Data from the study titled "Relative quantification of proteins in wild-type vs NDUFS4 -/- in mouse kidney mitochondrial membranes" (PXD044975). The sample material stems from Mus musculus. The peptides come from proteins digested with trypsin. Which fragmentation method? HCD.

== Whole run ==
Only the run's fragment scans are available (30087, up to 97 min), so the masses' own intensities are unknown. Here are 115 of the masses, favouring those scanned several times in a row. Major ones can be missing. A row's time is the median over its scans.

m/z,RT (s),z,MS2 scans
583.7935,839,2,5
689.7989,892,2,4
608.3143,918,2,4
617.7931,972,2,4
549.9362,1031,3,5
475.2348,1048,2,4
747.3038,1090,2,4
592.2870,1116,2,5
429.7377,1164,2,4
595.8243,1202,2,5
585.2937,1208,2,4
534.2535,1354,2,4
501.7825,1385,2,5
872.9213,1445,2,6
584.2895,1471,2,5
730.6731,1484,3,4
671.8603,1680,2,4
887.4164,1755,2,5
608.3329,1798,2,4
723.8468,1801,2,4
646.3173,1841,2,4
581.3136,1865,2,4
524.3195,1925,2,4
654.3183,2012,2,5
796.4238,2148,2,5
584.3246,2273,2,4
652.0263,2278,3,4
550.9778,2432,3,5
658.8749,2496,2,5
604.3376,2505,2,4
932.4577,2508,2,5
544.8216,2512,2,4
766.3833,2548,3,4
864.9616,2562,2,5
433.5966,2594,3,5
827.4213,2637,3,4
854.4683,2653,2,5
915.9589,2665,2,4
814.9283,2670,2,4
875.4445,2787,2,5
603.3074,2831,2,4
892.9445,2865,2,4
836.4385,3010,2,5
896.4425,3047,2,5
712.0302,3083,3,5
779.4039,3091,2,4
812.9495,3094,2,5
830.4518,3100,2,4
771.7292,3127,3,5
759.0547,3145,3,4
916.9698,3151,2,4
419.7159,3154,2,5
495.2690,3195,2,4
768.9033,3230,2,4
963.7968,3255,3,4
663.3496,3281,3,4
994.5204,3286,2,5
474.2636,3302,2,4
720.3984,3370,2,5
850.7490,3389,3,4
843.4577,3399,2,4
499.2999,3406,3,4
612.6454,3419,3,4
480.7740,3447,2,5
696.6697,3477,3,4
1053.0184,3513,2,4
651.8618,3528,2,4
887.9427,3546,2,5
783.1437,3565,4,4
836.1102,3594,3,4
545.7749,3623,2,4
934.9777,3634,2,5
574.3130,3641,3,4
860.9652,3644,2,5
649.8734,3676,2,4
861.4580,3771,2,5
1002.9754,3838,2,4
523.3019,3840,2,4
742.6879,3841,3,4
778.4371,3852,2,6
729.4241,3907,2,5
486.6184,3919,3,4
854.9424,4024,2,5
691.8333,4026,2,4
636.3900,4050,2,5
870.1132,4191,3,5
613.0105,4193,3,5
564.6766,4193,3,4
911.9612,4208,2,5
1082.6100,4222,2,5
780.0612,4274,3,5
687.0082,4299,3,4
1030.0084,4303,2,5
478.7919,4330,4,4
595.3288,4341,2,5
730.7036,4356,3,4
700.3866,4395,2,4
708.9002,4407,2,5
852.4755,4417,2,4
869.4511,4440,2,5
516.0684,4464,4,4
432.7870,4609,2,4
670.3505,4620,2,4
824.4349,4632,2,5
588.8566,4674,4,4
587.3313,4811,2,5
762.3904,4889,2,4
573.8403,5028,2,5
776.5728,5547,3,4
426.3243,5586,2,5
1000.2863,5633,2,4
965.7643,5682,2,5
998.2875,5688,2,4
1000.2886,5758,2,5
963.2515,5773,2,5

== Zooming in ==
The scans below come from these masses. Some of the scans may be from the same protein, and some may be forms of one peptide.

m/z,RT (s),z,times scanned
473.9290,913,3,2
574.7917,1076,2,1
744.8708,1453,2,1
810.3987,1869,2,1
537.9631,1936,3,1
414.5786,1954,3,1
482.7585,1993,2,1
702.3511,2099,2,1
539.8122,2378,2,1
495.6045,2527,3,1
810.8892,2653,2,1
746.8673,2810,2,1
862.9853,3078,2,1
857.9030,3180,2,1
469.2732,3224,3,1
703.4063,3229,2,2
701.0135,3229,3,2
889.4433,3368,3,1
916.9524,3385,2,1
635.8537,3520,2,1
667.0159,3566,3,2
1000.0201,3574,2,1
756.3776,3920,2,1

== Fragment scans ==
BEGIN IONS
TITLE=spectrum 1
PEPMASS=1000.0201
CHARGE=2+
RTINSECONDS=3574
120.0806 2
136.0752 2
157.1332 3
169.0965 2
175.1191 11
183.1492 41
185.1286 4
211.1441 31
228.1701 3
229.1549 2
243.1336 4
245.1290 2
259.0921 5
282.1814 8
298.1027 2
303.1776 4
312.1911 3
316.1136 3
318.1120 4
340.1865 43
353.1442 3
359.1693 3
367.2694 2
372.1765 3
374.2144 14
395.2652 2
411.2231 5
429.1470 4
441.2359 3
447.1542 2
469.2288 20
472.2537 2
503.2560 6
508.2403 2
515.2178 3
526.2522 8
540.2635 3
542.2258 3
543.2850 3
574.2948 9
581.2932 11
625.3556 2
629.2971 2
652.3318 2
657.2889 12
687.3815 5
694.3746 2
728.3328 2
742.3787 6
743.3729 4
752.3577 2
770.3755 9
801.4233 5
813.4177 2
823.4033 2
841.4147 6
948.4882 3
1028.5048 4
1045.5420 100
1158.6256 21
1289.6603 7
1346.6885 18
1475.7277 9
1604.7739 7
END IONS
ID: IAPLEEGMLPFNLAEAQR
Conf.: 99%
From: Electrogenic aspartate/glutamate antiporter SLC25A13, mitochondrial (Slc25a13, Q9QXX4)
Peak identities:
m/z 175.1191: y1
m/z 303.1776: y2
m/z 374.2144: y3
m/z 503.2560: y4
m/z 574.2948: y5
m/z 687.3815: y6
m/z 801.4233: y7
m/z 948.4882: y8
m/z 1045.5420: y9
m/z 1158.6256: y10
m/z 1289.6603: y11
m/z 1346.6885: y12
m/z 1475.7277: y13
m/z 1604.7739: y14
m/z 185.1286: b2
m/z 282.1814: b3
m/z 395.2652: b4
m/z 841.4147: b8
m/z 823.4033: b8-H2O
m/z 157.1332: a2
m/z 367.2694: a4
m/z 813.4177: a8
m/z 169.0965: internal AP
m/z 183.1492: internal PL-CO
m/z 211.1441: internal PL
m/z 243.1336: internal LE
m/z 245.1290: internal PF
m/z 259.0921: internal EE
m/z 298.1027: internal EEG-H2O
m/z 316.1136: internal EEG
m/z 318.1120: internal EGM
m/z 340.1865: internal PLE
m/z 359.1693: internal PFN
m/z 372.1765: internal LEE
m/z 411.2231: internal APLE
m/z 447.1542: internal EEGM
m/z 469.2288: internal PLEE
m/z 472.2537: internal LPFN
m/z 526.2522: internal PLEEG
m/z 657.2889: internal PLEEGM
m/z 120.0806: Imm-F

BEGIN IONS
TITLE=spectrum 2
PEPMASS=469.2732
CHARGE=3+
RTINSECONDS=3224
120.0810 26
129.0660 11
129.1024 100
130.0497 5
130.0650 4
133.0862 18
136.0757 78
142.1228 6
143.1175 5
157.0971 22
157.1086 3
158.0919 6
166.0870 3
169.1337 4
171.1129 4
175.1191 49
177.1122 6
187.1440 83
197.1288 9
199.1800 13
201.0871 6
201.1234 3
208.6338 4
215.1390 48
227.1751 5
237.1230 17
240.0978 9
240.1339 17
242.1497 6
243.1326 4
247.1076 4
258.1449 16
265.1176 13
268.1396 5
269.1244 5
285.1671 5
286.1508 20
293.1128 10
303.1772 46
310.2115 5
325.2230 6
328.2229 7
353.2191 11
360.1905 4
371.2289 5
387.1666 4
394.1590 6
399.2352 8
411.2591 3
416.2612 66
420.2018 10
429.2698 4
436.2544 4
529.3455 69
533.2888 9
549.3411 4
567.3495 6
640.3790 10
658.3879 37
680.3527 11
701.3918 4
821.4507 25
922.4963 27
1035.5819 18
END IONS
ID: GVTLLTYELLQR
Conf.: 99%
From: Electrogenic aspartate/glutamate antiporter SLC25A13, mitochondrial (Slc25a13, Q9QXX4)
Peak identities:
m/z 175.1191: y1
m/z 303.1772: y2
m/z 416.2612: y3
m/z 208.6338: y3^2
m/z 529.3455: y4
m/z 658.3879: y5
m/z 821.4507: y6
m/z 922.4963: y7
m/z 1035.5819: y8
m/z 157.0971: b2
m/z 258.1449: b3
m/z 371.2289: b4
m/z 157.1086: y1-H2O
m/z 158.0919: y1-NH3
m/z 285.1671: y2-H2O
m/z 286.1508: y2-NH3
m/z 399.2352: y3-NH3
m/z 640.3790: y5-H2O
m/z 240.1339: b3-H2O
m/z 353.2191: b4-H2O
m/z 567.3495: b6-H2O
m/z 129.1024: a2
m/z 187.1440: internal TL-CO
m/z 197.1288: internal TL-H2O
m/z 199.1800: internal LL-CO
m/z 201.1234: internal VT
m/z 215.1390: internal TL
m/z 227.1751: internal LL
m/z 237.1230: internal TY-CO
m/z 242.1497: internal LQ
m/z 243.1326: internal EL
m/z 247.1076: internal TY-H2O
m/z 265.1176: internal TY
m/z 293.1128: internal YE
m/z 310.2115: internal TLL-H2O
m/z 328.2229: internal TLL
m/z 394.1590: internal TYE
m/z 429.2698: internal TLLT
m/z 136.0757: Imm-Y

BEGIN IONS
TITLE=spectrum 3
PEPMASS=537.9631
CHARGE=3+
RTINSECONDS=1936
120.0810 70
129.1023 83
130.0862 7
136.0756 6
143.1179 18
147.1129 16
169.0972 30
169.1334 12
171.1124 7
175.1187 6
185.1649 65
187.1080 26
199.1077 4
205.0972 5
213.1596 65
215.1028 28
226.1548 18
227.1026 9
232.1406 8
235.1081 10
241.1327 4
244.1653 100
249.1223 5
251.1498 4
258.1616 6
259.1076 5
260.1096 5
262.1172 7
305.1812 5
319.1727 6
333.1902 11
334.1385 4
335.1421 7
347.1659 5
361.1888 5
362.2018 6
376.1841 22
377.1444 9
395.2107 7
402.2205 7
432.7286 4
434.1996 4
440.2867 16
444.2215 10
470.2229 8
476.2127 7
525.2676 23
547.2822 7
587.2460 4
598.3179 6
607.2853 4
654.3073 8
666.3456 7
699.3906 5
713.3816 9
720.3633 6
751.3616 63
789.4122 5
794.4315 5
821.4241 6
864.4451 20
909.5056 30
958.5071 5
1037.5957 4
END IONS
ID: VDFGGVKPVGSEPVPK
Conf.: 99%
From: Electrogenic aspartate/glutamate antiporter SLC25A13, mitochondrial (Slc25a13, Q9QXX4)
Peak identities:
m/z 147.1129: y1
m/z 244.1653: y2
m/z 440.2867: y4
m/z 713.3816: y7
m/z 909.5056: y9
m/z 1037.5957: y10
m/z 699.3906: y14^2
m/z 215.1028: b2
m/z 476.2127: b5
m/z 129.1023: y1-H2O
m/z 130.0862: y1-NH3
m/z 226.1548: y2-H2O
m/z 794.4315: y8-H2O
m/z 187.1080: a2
m/z 262.1172: internal FGG
m/z 361.1888: internal FGGV
m/z 377.1444: internal DFGG
m/z 470.2229: internal PVGSE
m/z 120.0810: Imm-F

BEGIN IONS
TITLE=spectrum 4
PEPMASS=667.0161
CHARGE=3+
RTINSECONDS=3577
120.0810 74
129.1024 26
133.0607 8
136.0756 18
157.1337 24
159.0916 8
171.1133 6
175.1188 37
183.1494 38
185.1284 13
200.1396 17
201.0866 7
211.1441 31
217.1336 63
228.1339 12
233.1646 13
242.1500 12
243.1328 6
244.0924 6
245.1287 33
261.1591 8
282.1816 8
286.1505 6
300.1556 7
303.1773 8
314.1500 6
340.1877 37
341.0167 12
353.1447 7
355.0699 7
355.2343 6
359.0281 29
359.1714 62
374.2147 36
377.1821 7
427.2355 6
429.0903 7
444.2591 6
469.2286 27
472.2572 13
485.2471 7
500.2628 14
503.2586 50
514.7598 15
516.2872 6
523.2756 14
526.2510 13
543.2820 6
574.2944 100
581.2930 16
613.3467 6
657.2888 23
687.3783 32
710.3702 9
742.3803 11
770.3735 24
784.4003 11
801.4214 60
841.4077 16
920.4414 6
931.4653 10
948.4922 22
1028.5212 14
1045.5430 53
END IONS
The same neutral mass as scan 1, in a different charge state and at about the same time. The peaks in common include scan 1's y2, y3, y4, y5, y6, y7, y8 and y9.
ID: IAPLEEGMLPFNLAEAQR
Conf.: 99%
From: Electrogenic aspartate/glutamate antiporter SLC25A13, mitochondrial (Slc25a13, Q9QXX4)
Peak identities:
m/z 175.1188: y1
m/z 303.1773: y2
m/z 374.2147: y3
m/z 503.2586: y4
m/z 574.2944: y5
m/z 687.3783: y6
m/z 801.4214: y7
m/z 948.4922: y8
m/z 1045.5430: y9
m/z 523.2756: y9^2
m/z 185.1284: b2
m/z 282.1816: b3
m/z 710.3702: b7
m/z 841.4077: b8
m/z 286.1505: y2-NH3
m/z 485.2471: y4-H2O
m/z 784.4003: y7-NH3
m/z 931.4653: y8-NH3
m/z 1028.5212: y9-NH3
m/z 514.7598: y9-NH3^2
m/z 157.1337: a2
m/z 183.1494: internal PL-CO
m/z 200.1396: internal NL-CO
m/z 201.0866: internal AE
m/z 211.1441: internal PL
m/z 217.1336: internal PF-CO
m/z 228.1339: internal NL
m/z 243.1328: internal LE
m/z 245.1287: internal PF
m/z 340.1877: internal PLE
m/z 359.1714: internal PFN
m/z 469.2286: internal PLEE
m/z 472.2572: internal LPFN
m/z 526.2510: internal PLEEG
m/z 657.2888: internal PLEEGM
m/z 120.0810: Imm-F

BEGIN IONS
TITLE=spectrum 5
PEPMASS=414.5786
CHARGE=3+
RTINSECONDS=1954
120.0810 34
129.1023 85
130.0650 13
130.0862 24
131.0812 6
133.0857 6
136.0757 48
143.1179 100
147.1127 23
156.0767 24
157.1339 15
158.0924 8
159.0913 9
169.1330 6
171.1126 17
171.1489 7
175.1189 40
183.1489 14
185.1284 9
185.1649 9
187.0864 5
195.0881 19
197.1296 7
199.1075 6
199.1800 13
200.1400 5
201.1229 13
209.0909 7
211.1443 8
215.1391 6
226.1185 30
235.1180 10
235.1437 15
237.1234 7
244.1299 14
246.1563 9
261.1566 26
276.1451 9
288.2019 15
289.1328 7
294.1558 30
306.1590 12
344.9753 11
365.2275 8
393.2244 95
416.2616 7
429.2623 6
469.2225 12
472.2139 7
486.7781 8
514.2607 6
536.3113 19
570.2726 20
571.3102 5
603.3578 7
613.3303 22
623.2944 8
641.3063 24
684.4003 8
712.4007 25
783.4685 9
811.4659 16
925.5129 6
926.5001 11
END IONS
ID: GLVDRLEVVNK
Conf.: 99%
From: Mitochondrial inner membrane m-AAA protease component AFG3L1 (Afg3l1, Q920A7)
Peak identities:
m/z 147.1127: y1
m/z 261.1566: y2
m/z 131.0812: y2^2
m/z 429.2623: y7^2
m/z 486.7781: y8^2
m/z 536.3113: y9^2
m/z 171.1126: b2
m/z 129.1023: y1-H2O
m/z 130.0862: y1-NH3
m/z 244.1299: y2-NH3
m/z 571.3102: y5-NH3
m/z 684.4003: y6-NH3
m/z 143.1179: a2
m/z 514.2607: internal DRLE

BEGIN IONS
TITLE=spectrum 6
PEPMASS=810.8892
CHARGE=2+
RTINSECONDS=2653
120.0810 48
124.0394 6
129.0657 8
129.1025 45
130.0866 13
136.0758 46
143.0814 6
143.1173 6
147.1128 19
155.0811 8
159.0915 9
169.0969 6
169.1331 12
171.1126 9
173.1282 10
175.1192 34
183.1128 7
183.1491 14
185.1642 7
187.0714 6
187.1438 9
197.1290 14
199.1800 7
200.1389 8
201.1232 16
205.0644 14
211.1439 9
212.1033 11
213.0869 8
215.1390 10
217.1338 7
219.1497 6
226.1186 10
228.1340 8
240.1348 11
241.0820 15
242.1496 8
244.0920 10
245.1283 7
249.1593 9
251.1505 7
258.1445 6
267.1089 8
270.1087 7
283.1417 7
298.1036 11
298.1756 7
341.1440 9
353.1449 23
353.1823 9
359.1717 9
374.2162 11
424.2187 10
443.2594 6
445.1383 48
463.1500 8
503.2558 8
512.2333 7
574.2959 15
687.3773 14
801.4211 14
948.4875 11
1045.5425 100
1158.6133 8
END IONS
Relative to scan 1, this peptide measures about 378.26 Da lighter. Recurring here: scan 1's y3, y4, y5, y6, y7, y8, y9 and y10. Moved by the same mass: scan 1's b8 to 463.1500 (b4 here).
ID: EEGM(+15.99)LPFNLAEAQR
Conf.: 99%
From: Electrogenic aspartate/glutamate antiporter SLC25A13, mitochondrial (Slc25a13, Q9QXX4)
Peak identities:
m/z 175.1192: y1
m/z 374.2162: y3
m/z 503.2558: y4
m/z 574.2959: y5
m/z 687.3773: y6
m/z 801.4211: y7
m/z 948.4875: y8
m/z 1045.5425: y9
m/z 1158.6133: y10
m/z 463.1500: b4
m/z 241.0820: b2-H2O
m/z 298.1036: b3-H2O
m/z 445.1383: b4-H2O
m/z 512.2333: b5-CH4SO
m/z 359.1717: internal PFN
m/z 120.0810: Imm-F

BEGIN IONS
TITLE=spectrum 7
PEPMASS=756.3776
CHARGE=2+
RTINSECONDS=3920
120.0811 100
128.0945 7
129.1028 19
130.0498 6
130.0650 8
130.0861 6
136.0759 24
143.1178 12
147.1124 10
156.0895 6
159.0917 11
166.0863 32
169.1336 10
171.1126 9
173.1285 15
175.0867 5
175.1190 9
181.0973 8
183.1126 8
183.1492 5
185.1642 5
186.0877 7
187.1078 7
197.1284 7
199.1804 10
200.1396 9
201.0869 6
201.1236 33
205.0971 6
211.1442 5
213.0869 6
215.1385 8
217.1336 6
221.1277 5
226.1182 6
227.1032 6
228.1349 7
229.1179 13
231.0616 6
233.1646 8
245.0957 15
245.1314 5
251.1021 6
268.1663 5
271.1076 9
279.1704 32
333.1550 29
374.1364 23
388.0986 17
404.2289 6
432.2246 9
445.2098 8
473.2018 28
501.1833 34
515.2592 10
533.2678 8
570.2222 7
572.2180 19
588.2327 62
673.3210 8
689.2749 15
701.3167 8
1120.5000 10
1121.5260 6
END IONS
ID: FGQVTPM(+15.99)EVDILF
Conf.: 99%
From: Electrogenic aspartate/glutamate antiporter SLC25A13, mitochondrial (Slc25a13, Q9QXX4)
Peak identities:
m/z 166.0863: y1
m/z 279.1704: y2
m/z 205.0971: b2
m/z 333.1550: b3
m/z 432.2246: b4
m/z 533.2678: b5
m/z 1120.5000: b10
m/z 515.2592: b5-H2O
m/z 404.2289: a4
m/z 374.1364: internal PM(+15.99)E
m/z 445.2098: internal VTPM(+15.99)
m/z 588.2327: internal PM(+15.99)EVD
m/z 701.3167: internal PM(+15.99)EVDI
m/z 120.0811: Imm-F

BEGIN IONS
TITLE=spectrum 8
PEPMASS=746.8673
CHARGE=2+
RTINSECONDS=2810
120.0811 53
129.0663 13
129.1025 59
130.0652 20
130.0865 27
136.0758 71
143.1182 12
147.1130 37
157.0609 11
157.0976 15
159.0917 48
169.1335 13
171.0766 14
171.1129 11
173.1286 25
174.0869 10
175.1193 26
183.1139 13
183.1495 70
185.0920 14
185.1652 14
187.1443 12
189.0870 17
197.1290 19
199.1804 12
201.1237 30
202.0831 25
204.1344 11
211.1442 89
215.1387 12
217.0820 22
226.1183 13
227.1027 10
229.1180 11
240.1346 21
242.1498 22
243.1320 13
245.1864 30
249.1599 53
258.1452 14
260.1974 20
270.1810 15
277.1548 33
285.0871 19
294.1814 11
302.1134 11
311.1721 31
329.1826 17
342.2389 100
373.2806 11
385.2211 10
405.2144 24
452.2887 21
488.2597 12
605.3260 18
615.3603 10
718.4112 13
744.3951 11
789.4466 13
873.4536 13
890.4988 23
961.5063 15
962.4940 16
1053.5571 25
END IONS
ID: WDSEFVQLHFGK
Conf.: 35%
Not ruled out: something else (65%)
From: Electrogenic aspartate/glutamate antiporter SLC25A13, mitochondrial (Slc25a13, Q9QXX4), if the peptide is right
Peak identities:
m/z 147.1130: y1
m/z 204.1344: y2
m/z 488.2597: y4
m/z 302.1134: b2
m/z 129.1025: y1-H2O
m/z 130.0865: y1-NH3
m/z 120.0811: Imm-F
m/z 159.0917: Imm-W

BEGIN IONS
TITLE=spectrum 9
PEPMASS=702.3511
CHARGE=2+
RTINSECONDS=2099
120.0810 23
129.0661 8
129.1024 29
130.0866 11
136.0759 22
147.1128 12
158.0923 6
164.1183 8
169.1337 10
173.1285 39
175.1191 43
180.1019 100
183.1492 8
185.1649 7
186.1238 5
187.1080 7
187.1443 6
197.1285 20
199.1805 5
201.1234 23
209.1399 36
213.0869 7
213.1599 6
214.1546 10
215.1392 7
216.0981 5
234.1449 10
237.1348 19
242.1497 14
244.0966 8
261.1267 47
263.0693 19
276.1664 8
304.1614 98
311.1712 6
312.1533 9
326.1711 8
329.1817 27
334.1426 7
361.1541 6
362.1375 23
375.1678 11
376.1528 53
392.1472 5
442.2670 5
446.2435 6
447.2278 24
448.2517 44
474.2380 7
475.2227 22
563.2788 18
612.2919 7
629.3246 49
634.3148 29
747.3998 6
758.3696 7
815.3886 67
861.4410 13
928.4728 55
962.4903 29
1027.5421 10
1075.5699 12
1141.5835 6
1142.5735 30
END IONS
ID: INGEKSEGAAAAER via the M+1 peak
Conf.: 45%
Not ruled out: something else (55%)
From: Ubiquitin carboxyl-terminal hydrolase 8 (Usp8, Q80U87), if the peptide is right
Peak identities:
m/z 175.1191: y1
m/z 304.1614: y2
m/z 629.3246: b6
m/z 758.3696: b7
m/z 815.3886: b8
m/z 158.0923: y1-NH3

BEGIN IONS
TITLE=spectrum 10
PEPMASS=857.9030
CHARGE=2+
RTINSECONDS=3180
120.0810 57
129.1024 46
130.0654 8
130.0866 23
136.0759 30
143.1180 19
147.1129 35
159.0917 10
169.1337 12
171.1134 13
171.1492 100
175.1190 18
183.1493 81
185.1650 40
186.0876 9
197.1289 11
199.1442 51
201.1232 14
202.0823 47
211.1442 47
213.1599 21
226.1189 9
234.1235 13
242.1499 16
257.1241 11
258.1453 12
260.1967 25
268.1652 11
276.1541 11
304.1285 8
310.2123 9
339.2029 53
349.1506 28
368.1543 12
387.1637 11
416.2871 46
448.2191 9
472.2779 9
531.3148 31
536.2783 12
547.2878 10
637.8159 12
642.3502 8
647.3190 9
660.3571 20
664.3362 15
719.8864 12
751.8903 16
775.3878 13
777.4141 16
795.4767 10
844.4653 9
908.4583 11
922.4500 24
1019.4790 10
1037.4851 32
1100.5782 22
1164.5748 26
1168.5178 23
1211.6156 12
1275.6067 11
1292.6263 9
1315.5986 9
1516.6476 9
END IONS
ID: VVSNFMDFDEN(+0.98)GVLK
Conf.: 99%
From: Cytosolic 5'-nucleotidase 3A (Nt5c3a, Q9D020)
Peak identities:
m/z 147.1129: y1
m/z 260.1967: y2
m/z 416.2871: y4
m/z 531.3148: y5
m/z 660.3571: y6
m/z 775.3878: y7
m/z 922.4500: y8
m/z 1037.4851: y9
m/z 1168.5178: y10
m/z 1315.5986: y11
m/z 199.1442: b2
m/z 547.2878: b5
m/z 129.1024: y1-H2O
m/z 130.0866: y1-NH3
m/z 642.3502: y6-H2O
m/z 268.1652: b3-H2O
m/z 171.1492: a2
m/z 349.1506: internal SNF
m/z 448.2191: internal VSNF
m/z 120.0810: Imm-F

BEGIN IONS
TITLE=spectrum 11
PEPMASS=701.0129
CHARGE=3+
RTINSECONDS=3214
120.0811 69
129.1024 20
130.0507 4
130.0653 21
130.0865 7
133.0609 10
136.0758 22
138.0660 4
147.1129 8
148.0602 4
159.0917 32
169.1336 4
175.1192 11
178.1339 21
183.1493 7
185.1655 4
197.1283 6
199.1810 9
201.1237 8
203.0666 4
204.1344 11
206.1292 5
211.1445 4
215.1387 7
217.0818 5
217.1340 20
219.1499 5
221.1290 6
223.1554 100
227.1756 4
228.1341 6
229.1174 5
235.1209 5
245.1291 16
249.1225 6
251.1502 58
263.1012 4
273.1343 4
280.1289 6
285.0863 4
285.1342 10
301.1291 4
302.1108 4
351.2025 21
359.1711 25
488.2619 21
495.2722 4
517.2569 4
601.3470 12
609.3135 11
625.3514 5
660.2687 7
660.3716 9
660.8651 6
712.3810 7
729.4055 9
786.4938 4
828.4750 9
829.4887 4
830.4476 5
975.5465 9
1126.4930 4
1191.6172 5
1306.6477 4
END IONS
ID: HIPFNWDSEFVQLHFGK
Conf.: 99%
From: Electrogenic aspartate/glutamate antiporter SLC25A13, mitochondrial (Slc25a13, Q9QXX4)
Peak identities:
m/z 147.1129: y1
m/z 204.1344: y2
m/z 351.2025: y3
m/z 488.2619: y4
m/z 601.3470: y5
m/z 729.4055: y6
m/z 828.4750: y7
m/z 975.5465: y8
m/z 1191.6172: y10
m/z 1306.6477: y11
m/z 251.1502: b2
m/z 495.2722: b4
m/z 609.3135: b5
m/z 1126.4930: b9
m/z 129.1024: y1-H2O
m/z 130.0865: y1-NH3
m/z 712.3810: y6-NH3
m/z 223.1554: a2
m/z 183.1493: internal IP-CO
m/z 203.0666: internal DS
m/z 211.1445: internal IP
m/z 217.0818: internal SE
m/z 217.1340: internal PF-CO
m/z 228.1341: internal VQ
m/z 245.1291: internal PF
m/z 273.1343: internal NW-CO
m/z 285.1342: internal HF
m/z 301.1291: internal NW
m/z 359.1711: internal PFN
m/z 120.0811: Imm-F
m/z 159.0917: Imm-W

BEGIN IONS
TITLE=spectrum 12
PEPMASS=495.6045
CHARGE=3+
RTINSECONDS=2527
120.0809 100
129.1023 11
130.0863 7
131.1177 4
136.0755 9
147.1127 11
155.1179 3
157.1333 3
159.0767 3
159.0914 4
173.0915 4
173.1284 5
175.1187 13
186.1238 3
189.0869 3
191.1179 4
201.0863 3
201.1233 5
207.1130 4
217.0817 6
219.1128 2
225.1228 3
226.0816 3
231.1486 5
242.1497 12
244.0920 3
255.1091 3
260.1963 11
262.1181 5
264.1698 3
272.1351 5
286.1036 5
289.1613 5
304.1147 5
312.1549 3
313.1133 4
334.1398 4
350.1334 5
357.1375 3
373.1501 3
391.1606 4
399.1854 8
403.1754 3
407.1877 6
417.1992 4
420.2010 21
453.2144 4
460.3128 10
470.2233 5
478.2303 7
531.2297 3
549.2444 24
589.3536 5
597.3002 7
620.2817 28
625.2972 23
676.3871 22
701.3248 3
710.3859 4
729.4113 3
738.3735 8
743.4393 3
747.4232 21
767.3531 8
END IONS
ID: KYDAFLASESLIK
Conf.: 99%
From: Large ribosomal subunit protein uL1 (Rpl10a, P53026)
Peak identities:
m/z 147.1127: y1
m/z 260.1963: y2
m/z 460.3128: y4
m/z 589.3536: y5
m/z 676.3871: y6
m/z 747.4232: y7
m/z 407.1877: b3
m/z 478.2303: b4
m/z 625.2972: b5
m/z 738.3735: b6
m/z 129.1023: y1-H2O
m/z 130.0863: y1-NH3
m/z 729.4113: y7-H2O
m/z 264.1698: a2
m/z 597.3002: a5
m/z 710.3859: a6
m/z 159.0767: internal AS
m/z 173.1284: internal SL-CO
m/z 189.0869: internal SE-CO
m/z 191.1179: internal AF-CO
m/z 201.1233: internal SL
m/z 217.0817: internal SE
m/z 219.1128: internal AF
m/z 286.1036: internal SES-H2O
m/z 304.1147: internal SES
m/z 334.1398: internal DAF
m/z 350.1334: internal YDA
m/z 417.1992: internal SESL
m/z 120.0809: Imm-F
m/z 136.0755: Imm-Y
Probably co-isolated: IQFNESFAEMNR (3+, m/z 495.90): y1 175.1187, b2 242.1497, y2 289.1613, y3 420.2010, y4 549.2444, y5 620.2817, y6 767.3531

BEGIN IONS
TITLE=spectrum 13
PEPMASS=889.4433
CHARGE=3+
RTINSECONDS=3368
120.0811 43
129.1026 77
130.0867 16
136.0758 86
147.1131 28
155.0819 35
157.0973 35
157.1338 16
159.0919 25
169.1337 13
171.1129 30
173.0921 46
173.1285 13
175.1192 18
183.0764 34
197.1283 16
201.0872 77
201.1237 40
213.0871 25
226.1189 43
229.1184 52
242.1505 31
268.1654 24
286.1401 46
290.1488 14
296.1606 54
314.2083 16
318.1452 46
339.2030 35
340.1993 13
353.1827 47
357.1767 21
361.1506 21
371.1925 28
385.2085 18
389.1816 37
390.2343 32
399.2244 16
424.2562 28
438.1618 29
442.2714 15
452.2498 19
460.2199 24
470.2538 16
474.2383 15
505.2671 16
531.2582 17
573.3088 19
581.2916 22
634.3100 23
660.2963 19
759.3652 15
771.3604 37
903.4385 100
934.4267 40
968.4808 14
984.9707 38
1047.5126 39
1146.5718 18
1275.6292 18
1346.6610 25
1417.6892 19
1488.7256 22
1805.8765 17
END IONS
ID: EALGVEVYPGYAAAEVLYHEDGSVK
Conf.: 90%
From: Electron transfer flavoprotein-ubiquinone oxidoreductase, mitochondrial (Etfdh, Q921G7)
Peak identities:
m/z 147.1131: y1
m/z 390.2343: y4
m/z 505.2671: y5
m/z 634.3100: y6
m/z 771.3604: y7
m/z 934.4267: y8
m/z 1047.5126: y9
m/z 1146.5718: y10
m/z 1275.6292: y11
m/z 1346.6610: y12
m/z 1417.6892: y13
m/z 1488.7256: y14
m/z 1805.8765: y17
m/z 903.4385: y17^2
m/z 984.9707: y18^2
m/z 201.0872: b2
m/z 371.1925: b4
m/z 470.2538: b5
m/z 129.1026: y1-H2O
m/z 130.0867: y1-NH3
m/z 183.0764: b2-H2O
m/z 296.1606: b3-H2O
m/z 353.1827: b4-H2O
m/z 452.2498: b5-H2O
m/z 581.2916: b6-H2O
m/z 173.0921: a2
m/z 155.0819: internal PG
m/z 157.0973: internal GV
m/z 171.1129: internal LG
m/z 201.1237: internal VE-CO
m/z 229.1184: internal VE
m/z 242.1505: internal ALG
m/z 286.1401: internal GVE
m/z 318.1452: internal YPG
m/z 385.2085: internal GVEV
m/z 389.1816: internal PGYA
m/z 399.2244: internal LGVE
m/z 460.2199: internal PGYAA
m/z 531.2582: internal PGYAAA
m/z 136.0758: Imm-Y

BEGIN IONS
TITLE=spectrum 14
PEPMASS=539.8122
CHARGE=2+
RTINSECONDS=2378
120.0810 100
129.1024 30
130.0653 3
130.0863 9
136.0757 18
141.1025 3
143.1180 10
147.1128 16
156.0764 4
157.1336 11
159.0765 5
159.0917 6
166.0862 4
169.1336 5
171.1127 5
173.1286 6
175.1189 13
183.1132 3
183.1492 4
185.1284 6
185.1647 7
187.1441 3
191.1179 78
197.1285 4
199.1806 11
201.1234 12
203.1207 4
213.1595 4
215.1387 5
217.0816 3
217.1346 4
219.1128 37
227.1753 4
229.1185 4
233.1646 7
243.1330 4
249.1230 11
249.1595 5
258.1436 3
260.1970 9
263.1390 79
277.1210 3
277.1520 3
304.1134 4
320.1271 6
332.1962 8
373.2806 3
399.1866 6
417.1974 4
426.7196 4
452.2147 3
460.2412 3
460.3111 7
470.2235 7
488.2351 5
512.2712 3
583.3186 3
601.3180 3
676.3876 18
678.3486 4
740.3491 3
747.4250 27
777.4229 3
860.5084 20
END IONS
Compared with scan 12, this peptide measures about 406.18 Da lighter. Shared peaks include that scan's y1, y2, y4, y6 and y7. Moved by the same mass: scan 12's b5 to 219.1128 (b2 here), b6 to 332.1962 (b3 here).
ID: AFLASESLIK
Conf.: 99%
From: Large ribosomal subunit protein uL1 (Rpl10a, P53026)
Peak identities:
m/z 147.1128: y1
m/z 260.1970: y2
m/z 373.2806: y3
m/z 460.3111: y4
m/z 676.3876: y6
m/z 747.4250: y7
m/z 860.5084: y8
m/z 219.1128: b2
m/z 332.1962: b3
m/z 129.1024: y1-H2O
m/z 130.0863: y1-NH3
m/z 191.1179: a2
m/z 157.1336: internal LA-CO
m/z 159.0765: internal AS
m/z 173.1286: internal SL-CO
m/z 183.1132: internal SL-H2O
m/z 185.1284: internal LA
m/z 199.1806: internal LI-CO
m/z 201.1234: internal SL
m/z 217.0816: internal SE
m/z 227.1753: internal LI
m/z 304.1134: internal SES
m/z 417.1974: internal SESL
m/z 120.0810: Imm-F

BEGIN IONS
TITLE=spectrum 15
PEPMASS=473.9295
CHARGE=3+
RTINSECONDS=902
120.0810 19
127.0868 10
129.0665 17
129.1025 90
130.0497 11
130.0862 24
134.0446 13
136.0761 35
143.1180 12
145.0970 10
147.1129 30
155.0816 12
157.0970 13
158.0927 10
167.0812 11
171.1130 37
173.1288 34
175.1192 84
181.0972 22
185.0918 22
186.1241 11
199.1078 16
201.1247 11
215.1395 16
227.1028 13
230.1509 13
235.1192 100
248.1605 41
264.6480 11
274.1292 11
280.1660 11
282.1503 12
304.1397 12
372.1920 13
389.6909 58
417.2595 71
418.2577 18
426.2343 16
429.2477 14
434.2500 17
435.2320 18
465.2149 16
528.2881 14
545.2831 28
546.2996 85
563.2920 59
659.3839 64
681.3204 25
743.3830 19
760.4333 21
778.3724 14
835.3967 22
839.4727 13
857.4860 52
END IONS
ID: HPSIQPTLEGGKR
Conf.: 99%
From: Electron transfer flavoprotein-ubiquinone oxidoreductase, mitochondrial (Etfdh, Q921G7)
Peak identities:
m/z 175.1192: y1
m/z 417.2595: y4
m/z 546.2996: y5
m/z 659.3839: y6
m/z 760.4333: y7
m/z 857.4860: y8
m/z 429.2477: y8^2
m/z 235.1192: b2
m/z 435.2320: b4
m/z 563.2920: b5
m/z 282.1503: b5^2
m/z 158.0927: y1-NH3
m/z 528.2881: y5-H2O
m/z 264.6480: y5-H2O^2
m/z 839.4727: y8-H2O
m/z 304.1397: b3-H2O
m/z 545.2831: b5-H2O
m/z 743.3830: b7-H2O
m/z 372.1920: b7-H2O^2
m/z 157.0970: internal PS-CO
m/z 167.0812: internal PS-H2O
m/z 171.1130: internal PT-CO
m/z 173.1288: internal SI-CO
m/z 181.0972: internal PT-H2O
m/z 185.0918: internal PS
m/z 186.1241: internal GK
m/z 199.1078: internal PT
m/z 201.1247: internal SI
m/z 215.1395: internal TL
m/z 426.2343: internal PSIQ

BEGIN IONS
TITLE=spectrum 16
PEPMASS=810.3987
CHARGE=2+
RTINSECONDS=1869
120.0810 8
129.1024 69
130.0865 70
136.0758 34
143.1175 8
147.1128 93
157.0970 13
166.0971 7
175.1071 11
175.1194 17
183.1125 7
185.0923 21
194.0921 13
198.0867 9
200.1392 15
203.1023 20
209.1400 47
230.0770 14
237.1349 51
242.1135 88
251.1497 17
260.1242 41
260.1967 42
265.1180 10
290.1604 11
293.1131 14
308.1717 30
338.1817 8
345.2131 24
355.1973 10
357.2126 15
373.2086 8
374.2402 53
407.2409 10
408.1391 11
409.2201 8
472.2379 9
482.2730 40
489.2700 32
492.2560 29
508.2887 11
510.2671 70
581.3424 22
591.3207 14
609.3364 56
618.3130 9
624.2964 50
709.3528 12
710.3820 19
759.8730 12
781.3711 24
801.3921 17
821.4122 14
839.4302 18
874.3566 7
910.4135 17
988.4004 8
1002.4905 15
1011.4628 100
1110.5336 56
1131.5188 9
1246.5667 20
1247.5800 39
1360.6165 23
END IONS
ID: TTGLHVTEYEDNLK
Conf.: 99%
From: Electron transfer flavoprotein-ubiquinone oxidoreductase, mitochondrial (Etfdh, Q921G7)
Peak identities:
m/z 147.1128: y1
m/z 260.1967: y2
m/z 374.2402: y3
m/z 489.2700: y4
m/z 618.3130: y5
m/z 781.3711: y6
m/z 910.4135: y7
m/z 1011.4628: y8
m/z 1110.5336: y9
m/z 1247.5800: y10
m/z 624.2964: y10^2
m/z 709.3528: y12^2
m/z 759.8730: y13^2
m/z 203.1023: b2
m/z 260.1242: b3
m/z 373.2086: b4
m/z 510.2671: b5
m/z 609.3364: b6
m/z 710.3820: b7
m/z 839.4302: b8
m/z 1002.4905: b9
m/z 1131.5188: b10
m/z 1246.5667: b11
m/z 1360.6165: b12
m/z 129.1024: y1-H2O
m/z 130.0865: y1-NH3
m/z 357.2126: y3-NH3
m/z 472.2379: y4-NH3
m/z 185.0923: b2-H2O
m/z 242.1135: b3-H2O
m/z 355.1973: b4-H2O
m/z 492.2560: b5-H2O
m/z 591.3207: b6-H2O
m/z 821.4122: b8-H2O
m/z 175.1071: a2
m/z 345.2131: a4
m/z 482.2730: a5
m/z 581.3424: a6
m/z 801.3921: prec-H2O^2
m/z 209.1400: internal HV-CO
m/z 230.0770: internal DN
m/z 237.1349: internal HV
m/z 251.1497: internal LH
m/z 265.1180: internal EY-CO
m/z 293.1131: internal EY
m/z 308.1717: internal GLH
m/z 338.1817: internal HVT
m/z 407.2409: internal GLHV
m/z 408.1391: internal YED
m/z 409.2201: internal TGLH
m/z 136.0758: Imm-Y

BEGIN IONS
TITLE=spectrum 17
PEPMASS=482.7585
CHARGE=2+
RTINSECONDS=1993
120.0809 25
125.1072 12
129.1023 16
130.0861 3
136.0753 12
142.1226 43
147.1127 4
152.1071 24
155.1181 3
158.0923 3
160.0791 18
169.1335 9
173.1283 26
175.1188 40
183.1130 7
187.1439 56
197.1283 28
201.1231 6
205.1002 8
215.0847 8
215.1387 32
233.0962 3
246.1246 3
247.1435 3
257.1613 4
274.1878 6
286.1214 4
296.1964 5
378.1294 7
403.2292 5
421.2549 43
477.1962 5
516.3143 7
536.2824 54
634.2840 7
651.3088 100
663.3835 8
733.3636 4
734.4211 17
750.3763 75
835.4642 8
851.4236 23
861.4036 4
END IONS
ID: LTVN(+0.98)DFVR
Conf.: 99%
From: Electrogenic aspartate/glutamate antiporter SLC25A13, mitochondrial (Slc25a13, Q9QXX4) (or a close relative)
Peak identities:
m/z 175.1188: y1
m/z 274.1878: y2
m/z 421.2549: y3
m/z 536.2824: y4
m/z 651.3088: y5
m/z 750.3763: y6
m/z 851.4236: y7
m/z 215.1387: b2
m/z 158.0923: y1-NH3
m/z 257.1613: y2-NH3
m/z 634.2840: y5-NH3
m/z 197.1283: b2-H2O
m/z 296.1964: b3-H2O
m/z 187.1439: a2
m/z 173.1283: internal TV-CO
m/z 183.1130: internal TV-H2O
m/z 201.1231: internal TV
m/z 247.1435: internal FV
m/z 378.1294: internal N(+0.98)DF
m/z 477.1962: internal VN(+0.98)DF
m/z 120.0809: Imm-F

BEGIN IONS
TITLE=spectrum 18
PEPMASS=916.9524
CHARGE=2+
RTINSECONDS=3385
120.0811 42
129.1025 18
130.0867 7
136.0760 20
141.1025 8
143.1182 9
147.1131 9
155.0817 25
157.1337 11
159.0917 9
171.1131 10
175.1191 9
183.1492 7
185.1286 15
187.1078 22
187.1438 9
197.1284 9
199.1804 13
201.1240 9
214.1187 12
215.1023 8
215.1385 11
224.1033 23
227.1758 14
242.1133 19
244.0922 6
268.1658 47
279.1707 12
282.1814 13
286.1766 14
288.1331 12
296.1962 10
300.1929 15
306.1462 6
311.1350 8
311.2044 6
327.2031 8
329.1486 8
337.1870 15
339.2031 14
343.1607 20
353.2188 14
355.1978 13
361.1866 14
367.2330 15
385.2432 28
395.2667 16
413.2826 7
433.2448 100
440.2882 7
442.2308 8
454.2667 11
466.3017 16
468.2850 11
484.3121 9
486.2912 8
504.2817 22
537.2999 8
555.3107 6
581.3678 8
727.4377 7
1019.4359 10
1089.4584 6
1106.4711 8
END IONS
ID: ASFANEDGQVSPGSLLLAG
Conf.: 60%
Not ruled out: something else (40%)
From: Electrogenic aspartate/glutamate antiporter SLC25A13, mitochondrial (Slc25a13, Q9QXX4), if the peptide is right
Peak identities:
m/z 727.4377: y8
m/z 306.1462: b3
m/z 1019.4359: b10
m/z 1106.4711: b11
m/z 288.1331: b3-H2O
m/z 1089.4584: b11-NH3
m/z 120.0811: Imm-F

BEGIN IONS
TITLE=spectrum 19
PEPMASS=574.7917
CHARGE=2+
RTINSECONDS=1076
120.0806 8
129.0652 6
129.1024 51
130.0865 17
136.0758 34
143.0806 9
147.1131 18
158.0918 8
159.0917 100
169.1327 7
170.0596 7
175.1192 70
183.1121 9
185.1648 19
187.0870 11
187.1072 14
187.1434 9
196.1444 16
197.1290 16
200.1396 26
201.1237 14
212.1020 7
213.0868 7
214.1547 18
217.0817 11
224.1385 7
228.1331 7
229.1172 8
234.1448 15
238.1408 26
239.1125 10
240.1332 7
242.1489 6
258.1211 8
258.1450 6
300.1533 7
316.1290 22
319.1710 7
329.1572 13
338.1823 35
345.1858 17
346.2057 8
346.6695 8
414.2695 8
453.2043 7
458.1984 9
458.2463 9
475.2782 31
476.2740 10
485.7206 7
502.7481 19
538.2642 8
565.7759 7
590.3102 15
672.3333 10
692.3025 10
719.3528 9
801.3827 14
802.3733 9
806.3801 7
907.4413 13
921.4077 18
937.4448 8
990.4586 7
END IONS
ID: QLTSEN(+0.98)LQSK
Conf.: 90%
Not ruled out: QLTSENLQ(+0.98)SK (5%)
From: Electron transfer flavoprotein-ubiquinone oxidoreductase, mitochondrial (Etfdh, Q921G7)
Peak identities, assuming the first:
m/z 147.1131: y1
m/z 234.1448: y2
m/z 475.2782: y4
m/z 590.3102: y5
m/z 719.3528: y6
m/z 806.3801: y7
m/z 907.4413: y8
m/z 242.1489: b2
m/z 129.1024: y1-H2O
m/z 130.0865: y1-NH3
m/z 224.1385: b2-H2O
m/z 214.1547: a2
m/z 565.7759: prec-H2O^2

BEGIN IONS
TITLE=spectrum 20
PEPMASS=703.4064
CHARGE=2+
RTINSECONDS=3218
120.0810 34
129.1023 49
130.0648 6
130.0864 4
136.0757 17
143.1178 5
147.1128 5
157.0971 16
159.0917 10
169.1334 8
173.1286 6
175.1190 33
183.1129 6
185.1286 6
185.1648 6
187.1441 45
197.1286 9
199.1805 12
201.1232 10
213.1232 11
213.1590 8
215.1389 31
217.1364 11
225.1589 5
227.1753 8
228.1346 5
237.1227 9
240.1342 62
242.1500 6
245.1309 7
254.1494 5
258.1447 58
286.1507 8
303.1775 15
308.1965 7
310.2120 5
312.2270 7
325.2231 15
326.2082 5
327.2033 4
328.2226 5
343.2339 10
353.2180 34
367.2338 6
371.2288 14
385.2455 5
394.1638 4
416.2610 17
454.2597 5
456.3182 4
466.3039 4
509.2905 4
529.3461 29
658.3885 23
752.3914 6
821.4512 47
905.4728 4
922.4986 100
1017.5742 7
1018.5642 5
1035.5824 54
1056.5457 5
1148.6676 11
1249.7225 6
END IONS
Same neutral mass as scan 2, in a different charge state and at about the same time. Shared peaks include scan 2's y1, y2, y3, y4, y5, y6, y7 and y8.
ID: GVTLLTYELLQR
Conf.: 99%
From: Electrogenic aspartate/glutamate antiporter SLC25A13, mitochondrial (Slc25a13, Q9QXX4)
Peak identities:
m/z 175.1190: y1
m/z 303.1775: y2
m/z 416.2610: y3
m/z 529.3461: y4
m/z 658.3885: y5
m/z 821.4512: y6
m/z 922.4986: y7
m/z 1035.5824: y8
m/z 1148.6676: y9
m/z 1249.7225: y10
m/z 157.0971: b2
m/z 258.1447: b3
m/z 371.2288: b4
m/z 286.1507: y2-NH3
m/z 905.4728: y7-NH3
m/z 1017.5742: y8-H2O
m/z 1018.5642: y8-NH3
m/z 509.2905: y8-H2O^2
m/z 240.1342: b3-H2O
m/z 353.2180: b4-H2O
m/z 466.3039: b5-H2O
m/z 129.1023: a2
m/z 343.2339: a4
m/z 173.1286: internal VT-CO
m/z 183.1129: internal VT-H2O
m/z 187.1441: internal TL-CO
m/z 197.1286: internal TL-H2O
m/z 199.1805: internal LL-CO
m/z 201.1232: internal VT
m/z 215.1389: internal TL
m/z 227.1753: internal LL
m/z 242.1500: internal LQ
m/z 310.2120: internal TLL-H2O
m/z 328.2226: internal TLL
m/z 394.1638: internal TYE
m/z 136.0757: Imm-Y

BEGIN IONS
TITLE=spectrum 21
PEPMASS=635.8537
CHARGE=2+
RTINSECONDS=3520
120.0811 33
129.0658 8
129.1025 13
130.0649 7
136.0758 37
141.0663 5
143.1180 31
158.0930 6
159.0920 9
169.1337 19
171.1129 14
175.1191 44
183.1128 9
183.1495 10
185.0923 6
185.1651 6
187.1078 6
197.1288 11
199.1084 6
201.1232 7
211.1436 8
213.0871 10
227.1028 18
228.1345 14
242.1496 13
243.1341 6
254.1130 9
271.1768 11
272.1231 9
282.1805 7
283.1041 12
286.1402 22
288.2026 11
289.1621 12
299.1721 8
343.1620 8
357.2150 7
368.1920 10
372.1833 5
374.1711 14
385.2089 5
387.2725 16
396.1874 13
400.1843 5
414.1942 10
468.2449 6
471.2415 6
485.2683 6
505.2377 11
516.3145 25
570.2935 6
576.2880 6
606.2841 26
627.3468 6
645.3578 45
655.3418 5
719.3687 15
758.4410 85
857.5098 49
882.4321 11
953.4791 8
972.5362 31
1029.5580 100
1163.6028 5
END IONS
ID: AGIGDVLEEVIR
Conf.: 99%
From: Cytosolic 5'-nucleotidase 3A (Nt5c3a, Q9D020)
Peak identities:
m/z 175.1191: y1
m/z 288.2026: y2
m/z 387.2725: y3
m/z 516.3145: y4
m/z 645.3578: y5
m/z 758.4410: y6
m/z 857.5098: y7
m/z 972.5362: y8
m/z 1029.5580: y9
m/z 129.0658: b2
m/z 242.1496: b3
m/z 299.1721: b4
m/z 414.1942: b5
m/z 158.0930: y1-NH3
m/z 271.1768: y2-NH3
m/z 396.1874: b5-H2O
m/z 627.3468: prec-NH3^2
m/z 143.1180: internal GI-CO
m/z 171.1129: internal GI
m/z 228.1345: internal GIG
m/z 243.1341: internal LE
m/z 272.1231: internal GDV
m/z 286.1402: internal IGD
m/z 343.1620: internal GIGD
m/z 385.2089: internal IGDV
m/z 471.2415: internal VLEE

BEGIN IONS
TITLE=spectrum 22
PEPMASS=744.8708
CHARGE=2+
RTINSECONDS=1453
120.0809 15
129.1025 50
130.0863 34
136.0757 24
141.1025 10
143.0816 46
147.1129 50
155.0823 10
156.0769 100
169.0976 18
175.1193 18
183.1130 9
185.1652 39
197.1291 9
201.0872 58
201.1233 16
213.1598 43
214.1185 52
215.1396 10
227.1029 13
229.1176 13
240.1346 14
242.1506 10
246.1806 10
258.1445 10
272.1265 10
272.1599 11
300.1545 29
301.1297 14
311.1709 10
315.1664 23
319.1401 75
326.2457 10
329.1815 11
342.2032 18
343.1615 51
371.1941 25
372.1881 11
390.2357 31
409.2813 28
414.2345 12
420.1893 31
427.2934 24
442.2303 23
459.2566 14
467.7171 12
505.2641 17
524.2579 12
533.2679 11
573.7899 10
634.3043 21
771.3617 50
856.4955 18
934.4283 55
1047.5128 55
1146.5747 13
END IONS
Against scan 13, the neutral mass is about 1177.58 Da lighter. The peaks in common include scan 13's y1, y4, y5, y6, y7, y8, y9 and y10.
ID: AAAEVLYHEDGSVK
Conf.: 99%
From: Electron transfer flavoprotein-ubiquinone oxidoreductase, mitochondrial (Etfdh, Q921G7)
Peak identities:
m/z 147.1129: y1
m/z 246.1806: y2
m/z 390.2357: y4
m/z 505.2641: y5
m/z 634.3043: y6
m/z 771.3617: y7
m/z 934.4283: y8
m/z 467.7171: y8^2
m/z 1047.5128: y9
m/z 524.2579: y9^2
m/z 1146.5747: y10
m/z 573.7899: y10^2
m/z 143.0816: b2
m/z 214.1185: b3
m/z 343.1615: b4
m/z 442.2303: b5
m/z 129.1025: y1-H2O
m/z 130.0863: y1-NH3
m/z 315.1664: a4
m/z 414.2345: a5
m/z 185.1652: internal VL-CO
m/z 201.0872: internal AE
m/z 201.1233: internal EV-CO
m/z 213.1598: internal VL
m/z 229.1176: internal EV
m/z 272.1265: internal AAE
m/z 300.1545: internal AEV
m/z 301.1297: internal YH
m/z 342.2032: internal EVL
m/z 371.1941: internal AAEV
m/z 136.0757: Imm-Y

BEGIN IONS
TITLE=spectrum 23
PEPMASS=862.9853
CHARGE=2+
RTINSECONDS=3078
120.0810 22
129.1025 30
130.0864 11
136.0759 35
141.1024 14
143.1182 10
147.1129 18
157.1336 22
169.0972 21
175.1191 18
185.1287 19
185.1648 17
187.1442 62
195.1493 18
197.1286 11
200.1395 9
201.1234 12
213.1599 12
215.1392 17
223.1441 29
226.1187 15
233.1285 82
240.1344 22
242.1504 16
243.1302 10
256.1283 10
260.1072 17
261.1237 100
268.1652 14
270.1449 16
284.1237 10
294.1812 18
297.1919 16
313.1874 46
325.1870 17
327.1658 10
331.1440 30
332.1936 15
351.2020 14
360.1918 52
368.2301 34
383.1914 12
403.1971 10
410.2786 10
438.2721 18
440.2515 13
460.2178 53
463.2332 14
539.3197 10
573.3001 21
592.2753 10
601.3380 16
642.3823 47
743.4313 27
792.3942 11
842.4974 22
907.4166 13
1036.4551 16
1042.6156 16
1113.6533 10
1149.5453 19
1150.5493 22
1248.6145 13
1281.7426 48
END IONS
ID: AIAGMPAASLVTPADVIK
Conf.: 98%
From: Electrogenic aspartate/glutamate antiporter SLC25A13, mitochondrial (Slc25a13, Q9QXX4)
Peak identities:
m/z 147.1129: y1
m/z 642.3823: y6
m/z 743.4313: y7
m/z 842.4974: y8
m/z 1042.6156: y10
m/z 1113.6533: y11
m/z 1281.7426: y13
m/z 185.1287: b2
m/z 313.1874: b4
m/z 129.1025: y1-H2O
m/z 130.0864: y1-NH3
m/z 157.1336: a2
m/z 240.1344: internal PAA
m/z 242.1504: internal IAG
m/z 260.1072: internal AGM
m/z 270.1449: internal TPA
m/z 284.1237: internal PAD
m/z 327.1658: internal PAAS
m/z 383.1914: internal PADV
m/z 440.2515: internal PAASL
m/z 539.3197: internal PAASLV

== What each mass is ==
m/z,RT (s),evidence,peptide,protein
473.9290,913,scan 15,HPSIQPTLEGGKR,Etfdh
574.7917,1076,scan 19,QLTSEN(+0.98)LQSK (site uncertain),Etfdh
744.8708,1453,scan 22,AAAEVLYHEDGSVK,Etfdh
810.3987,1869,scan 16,TTGLHVTEYEDNLK,Etfdh
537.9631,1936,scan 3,VDFGGVKPVGSEPVPK,Slc25a13
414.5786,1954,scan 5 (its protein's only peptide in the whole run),GLVDRLEVVNK,Afg3l1 (rests on one peptide)
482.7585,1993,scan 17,LTVN(+0.98)DFVR,Slc25a13 (or a close relative)
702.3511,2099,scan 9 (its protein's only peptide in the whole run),INGEKSEGAAAAER via the M+1 peak (only a guess),"Usp8, if the peptide is right (rests on one peptide)"
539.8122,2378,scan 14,AFLASESLIK,Rpl10a
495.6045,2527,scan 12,KYDAFLASESLIK,Rpl10a
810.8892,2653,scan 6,EEGM(+15.99)LPFNLAEAQR,Slc25a13
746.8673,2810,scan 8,WDSEFVQLHFGK (only a guess),"Slc25a13, if the peptide is right"
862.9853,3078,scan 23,AIAGMPAASLVTPADVIK,Slc25a13
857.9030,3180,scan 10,VVSNFMDFDEN(+0.98)GVLK,Nt5c3a
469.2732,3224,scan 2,GVTLLTYELLQR,Slc25a13
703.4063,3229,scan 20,GVTLLTYELLQR,Slc25a13
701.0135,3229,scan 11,HIPFNWDSEFVQLHFGK,Slc25a13
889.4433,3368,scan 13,EALGVEVYPGYAAAEVLYHEDGSVK,Etfdh
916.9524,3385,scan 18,ASFANEDGQVSPGSLLLAG (uncertain),"Slc25a13, if the peptide is right"
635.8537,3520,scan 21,AGIGDVLEEVIR,Nt5c3a
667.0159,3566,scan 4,IAPLEEGMLPFNLAEAQR,Slc25a13
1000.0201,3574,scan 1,IAPLEEGMLPFNLAEAQR,Slc25a13
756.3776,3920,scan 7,FGQVTPM(+15.99)EVDILF,Slc25a13

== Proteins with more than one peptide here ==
- Scans 1, 2, 3, 4, 6, 7, 11, 17, 20 and 23: 8 peptides of Electrogenic aspartate/glutamate antiporter SLC25A13, mitochondrial (Slc25a13, Q9QXX4). These scans cover residues 124-140, 261-273, 293-310, 410-417, 529-546, 595-606 and 610-625 of its 676 residues. 1 of the peptides could also come from a close relative. Scans 8 and 18 may belong here too.
- Scans 10 and 21: 2 peptides of Cytosolic 5'-nucleotidase 3A (Nt5c3a, Q9D020). These scans cover residues 199-210 and 221-235 of its 331 residues.
- Scans 12 and 14: 2 peptides of Large ribosomal subunit protein uL1 (Rpl10a, P53026). These scans cover residues 106-118 of its 217 residues.
- Scans 13, 15, 16, 19 and 22: 5 peptides of Electron transfer flavoprotein-ubiquinone oxidoreductase, mitochondrial (Etfdh, Q921G7). These scans cover residues 187-211, 345-357 and 416-439 of its 616 residues.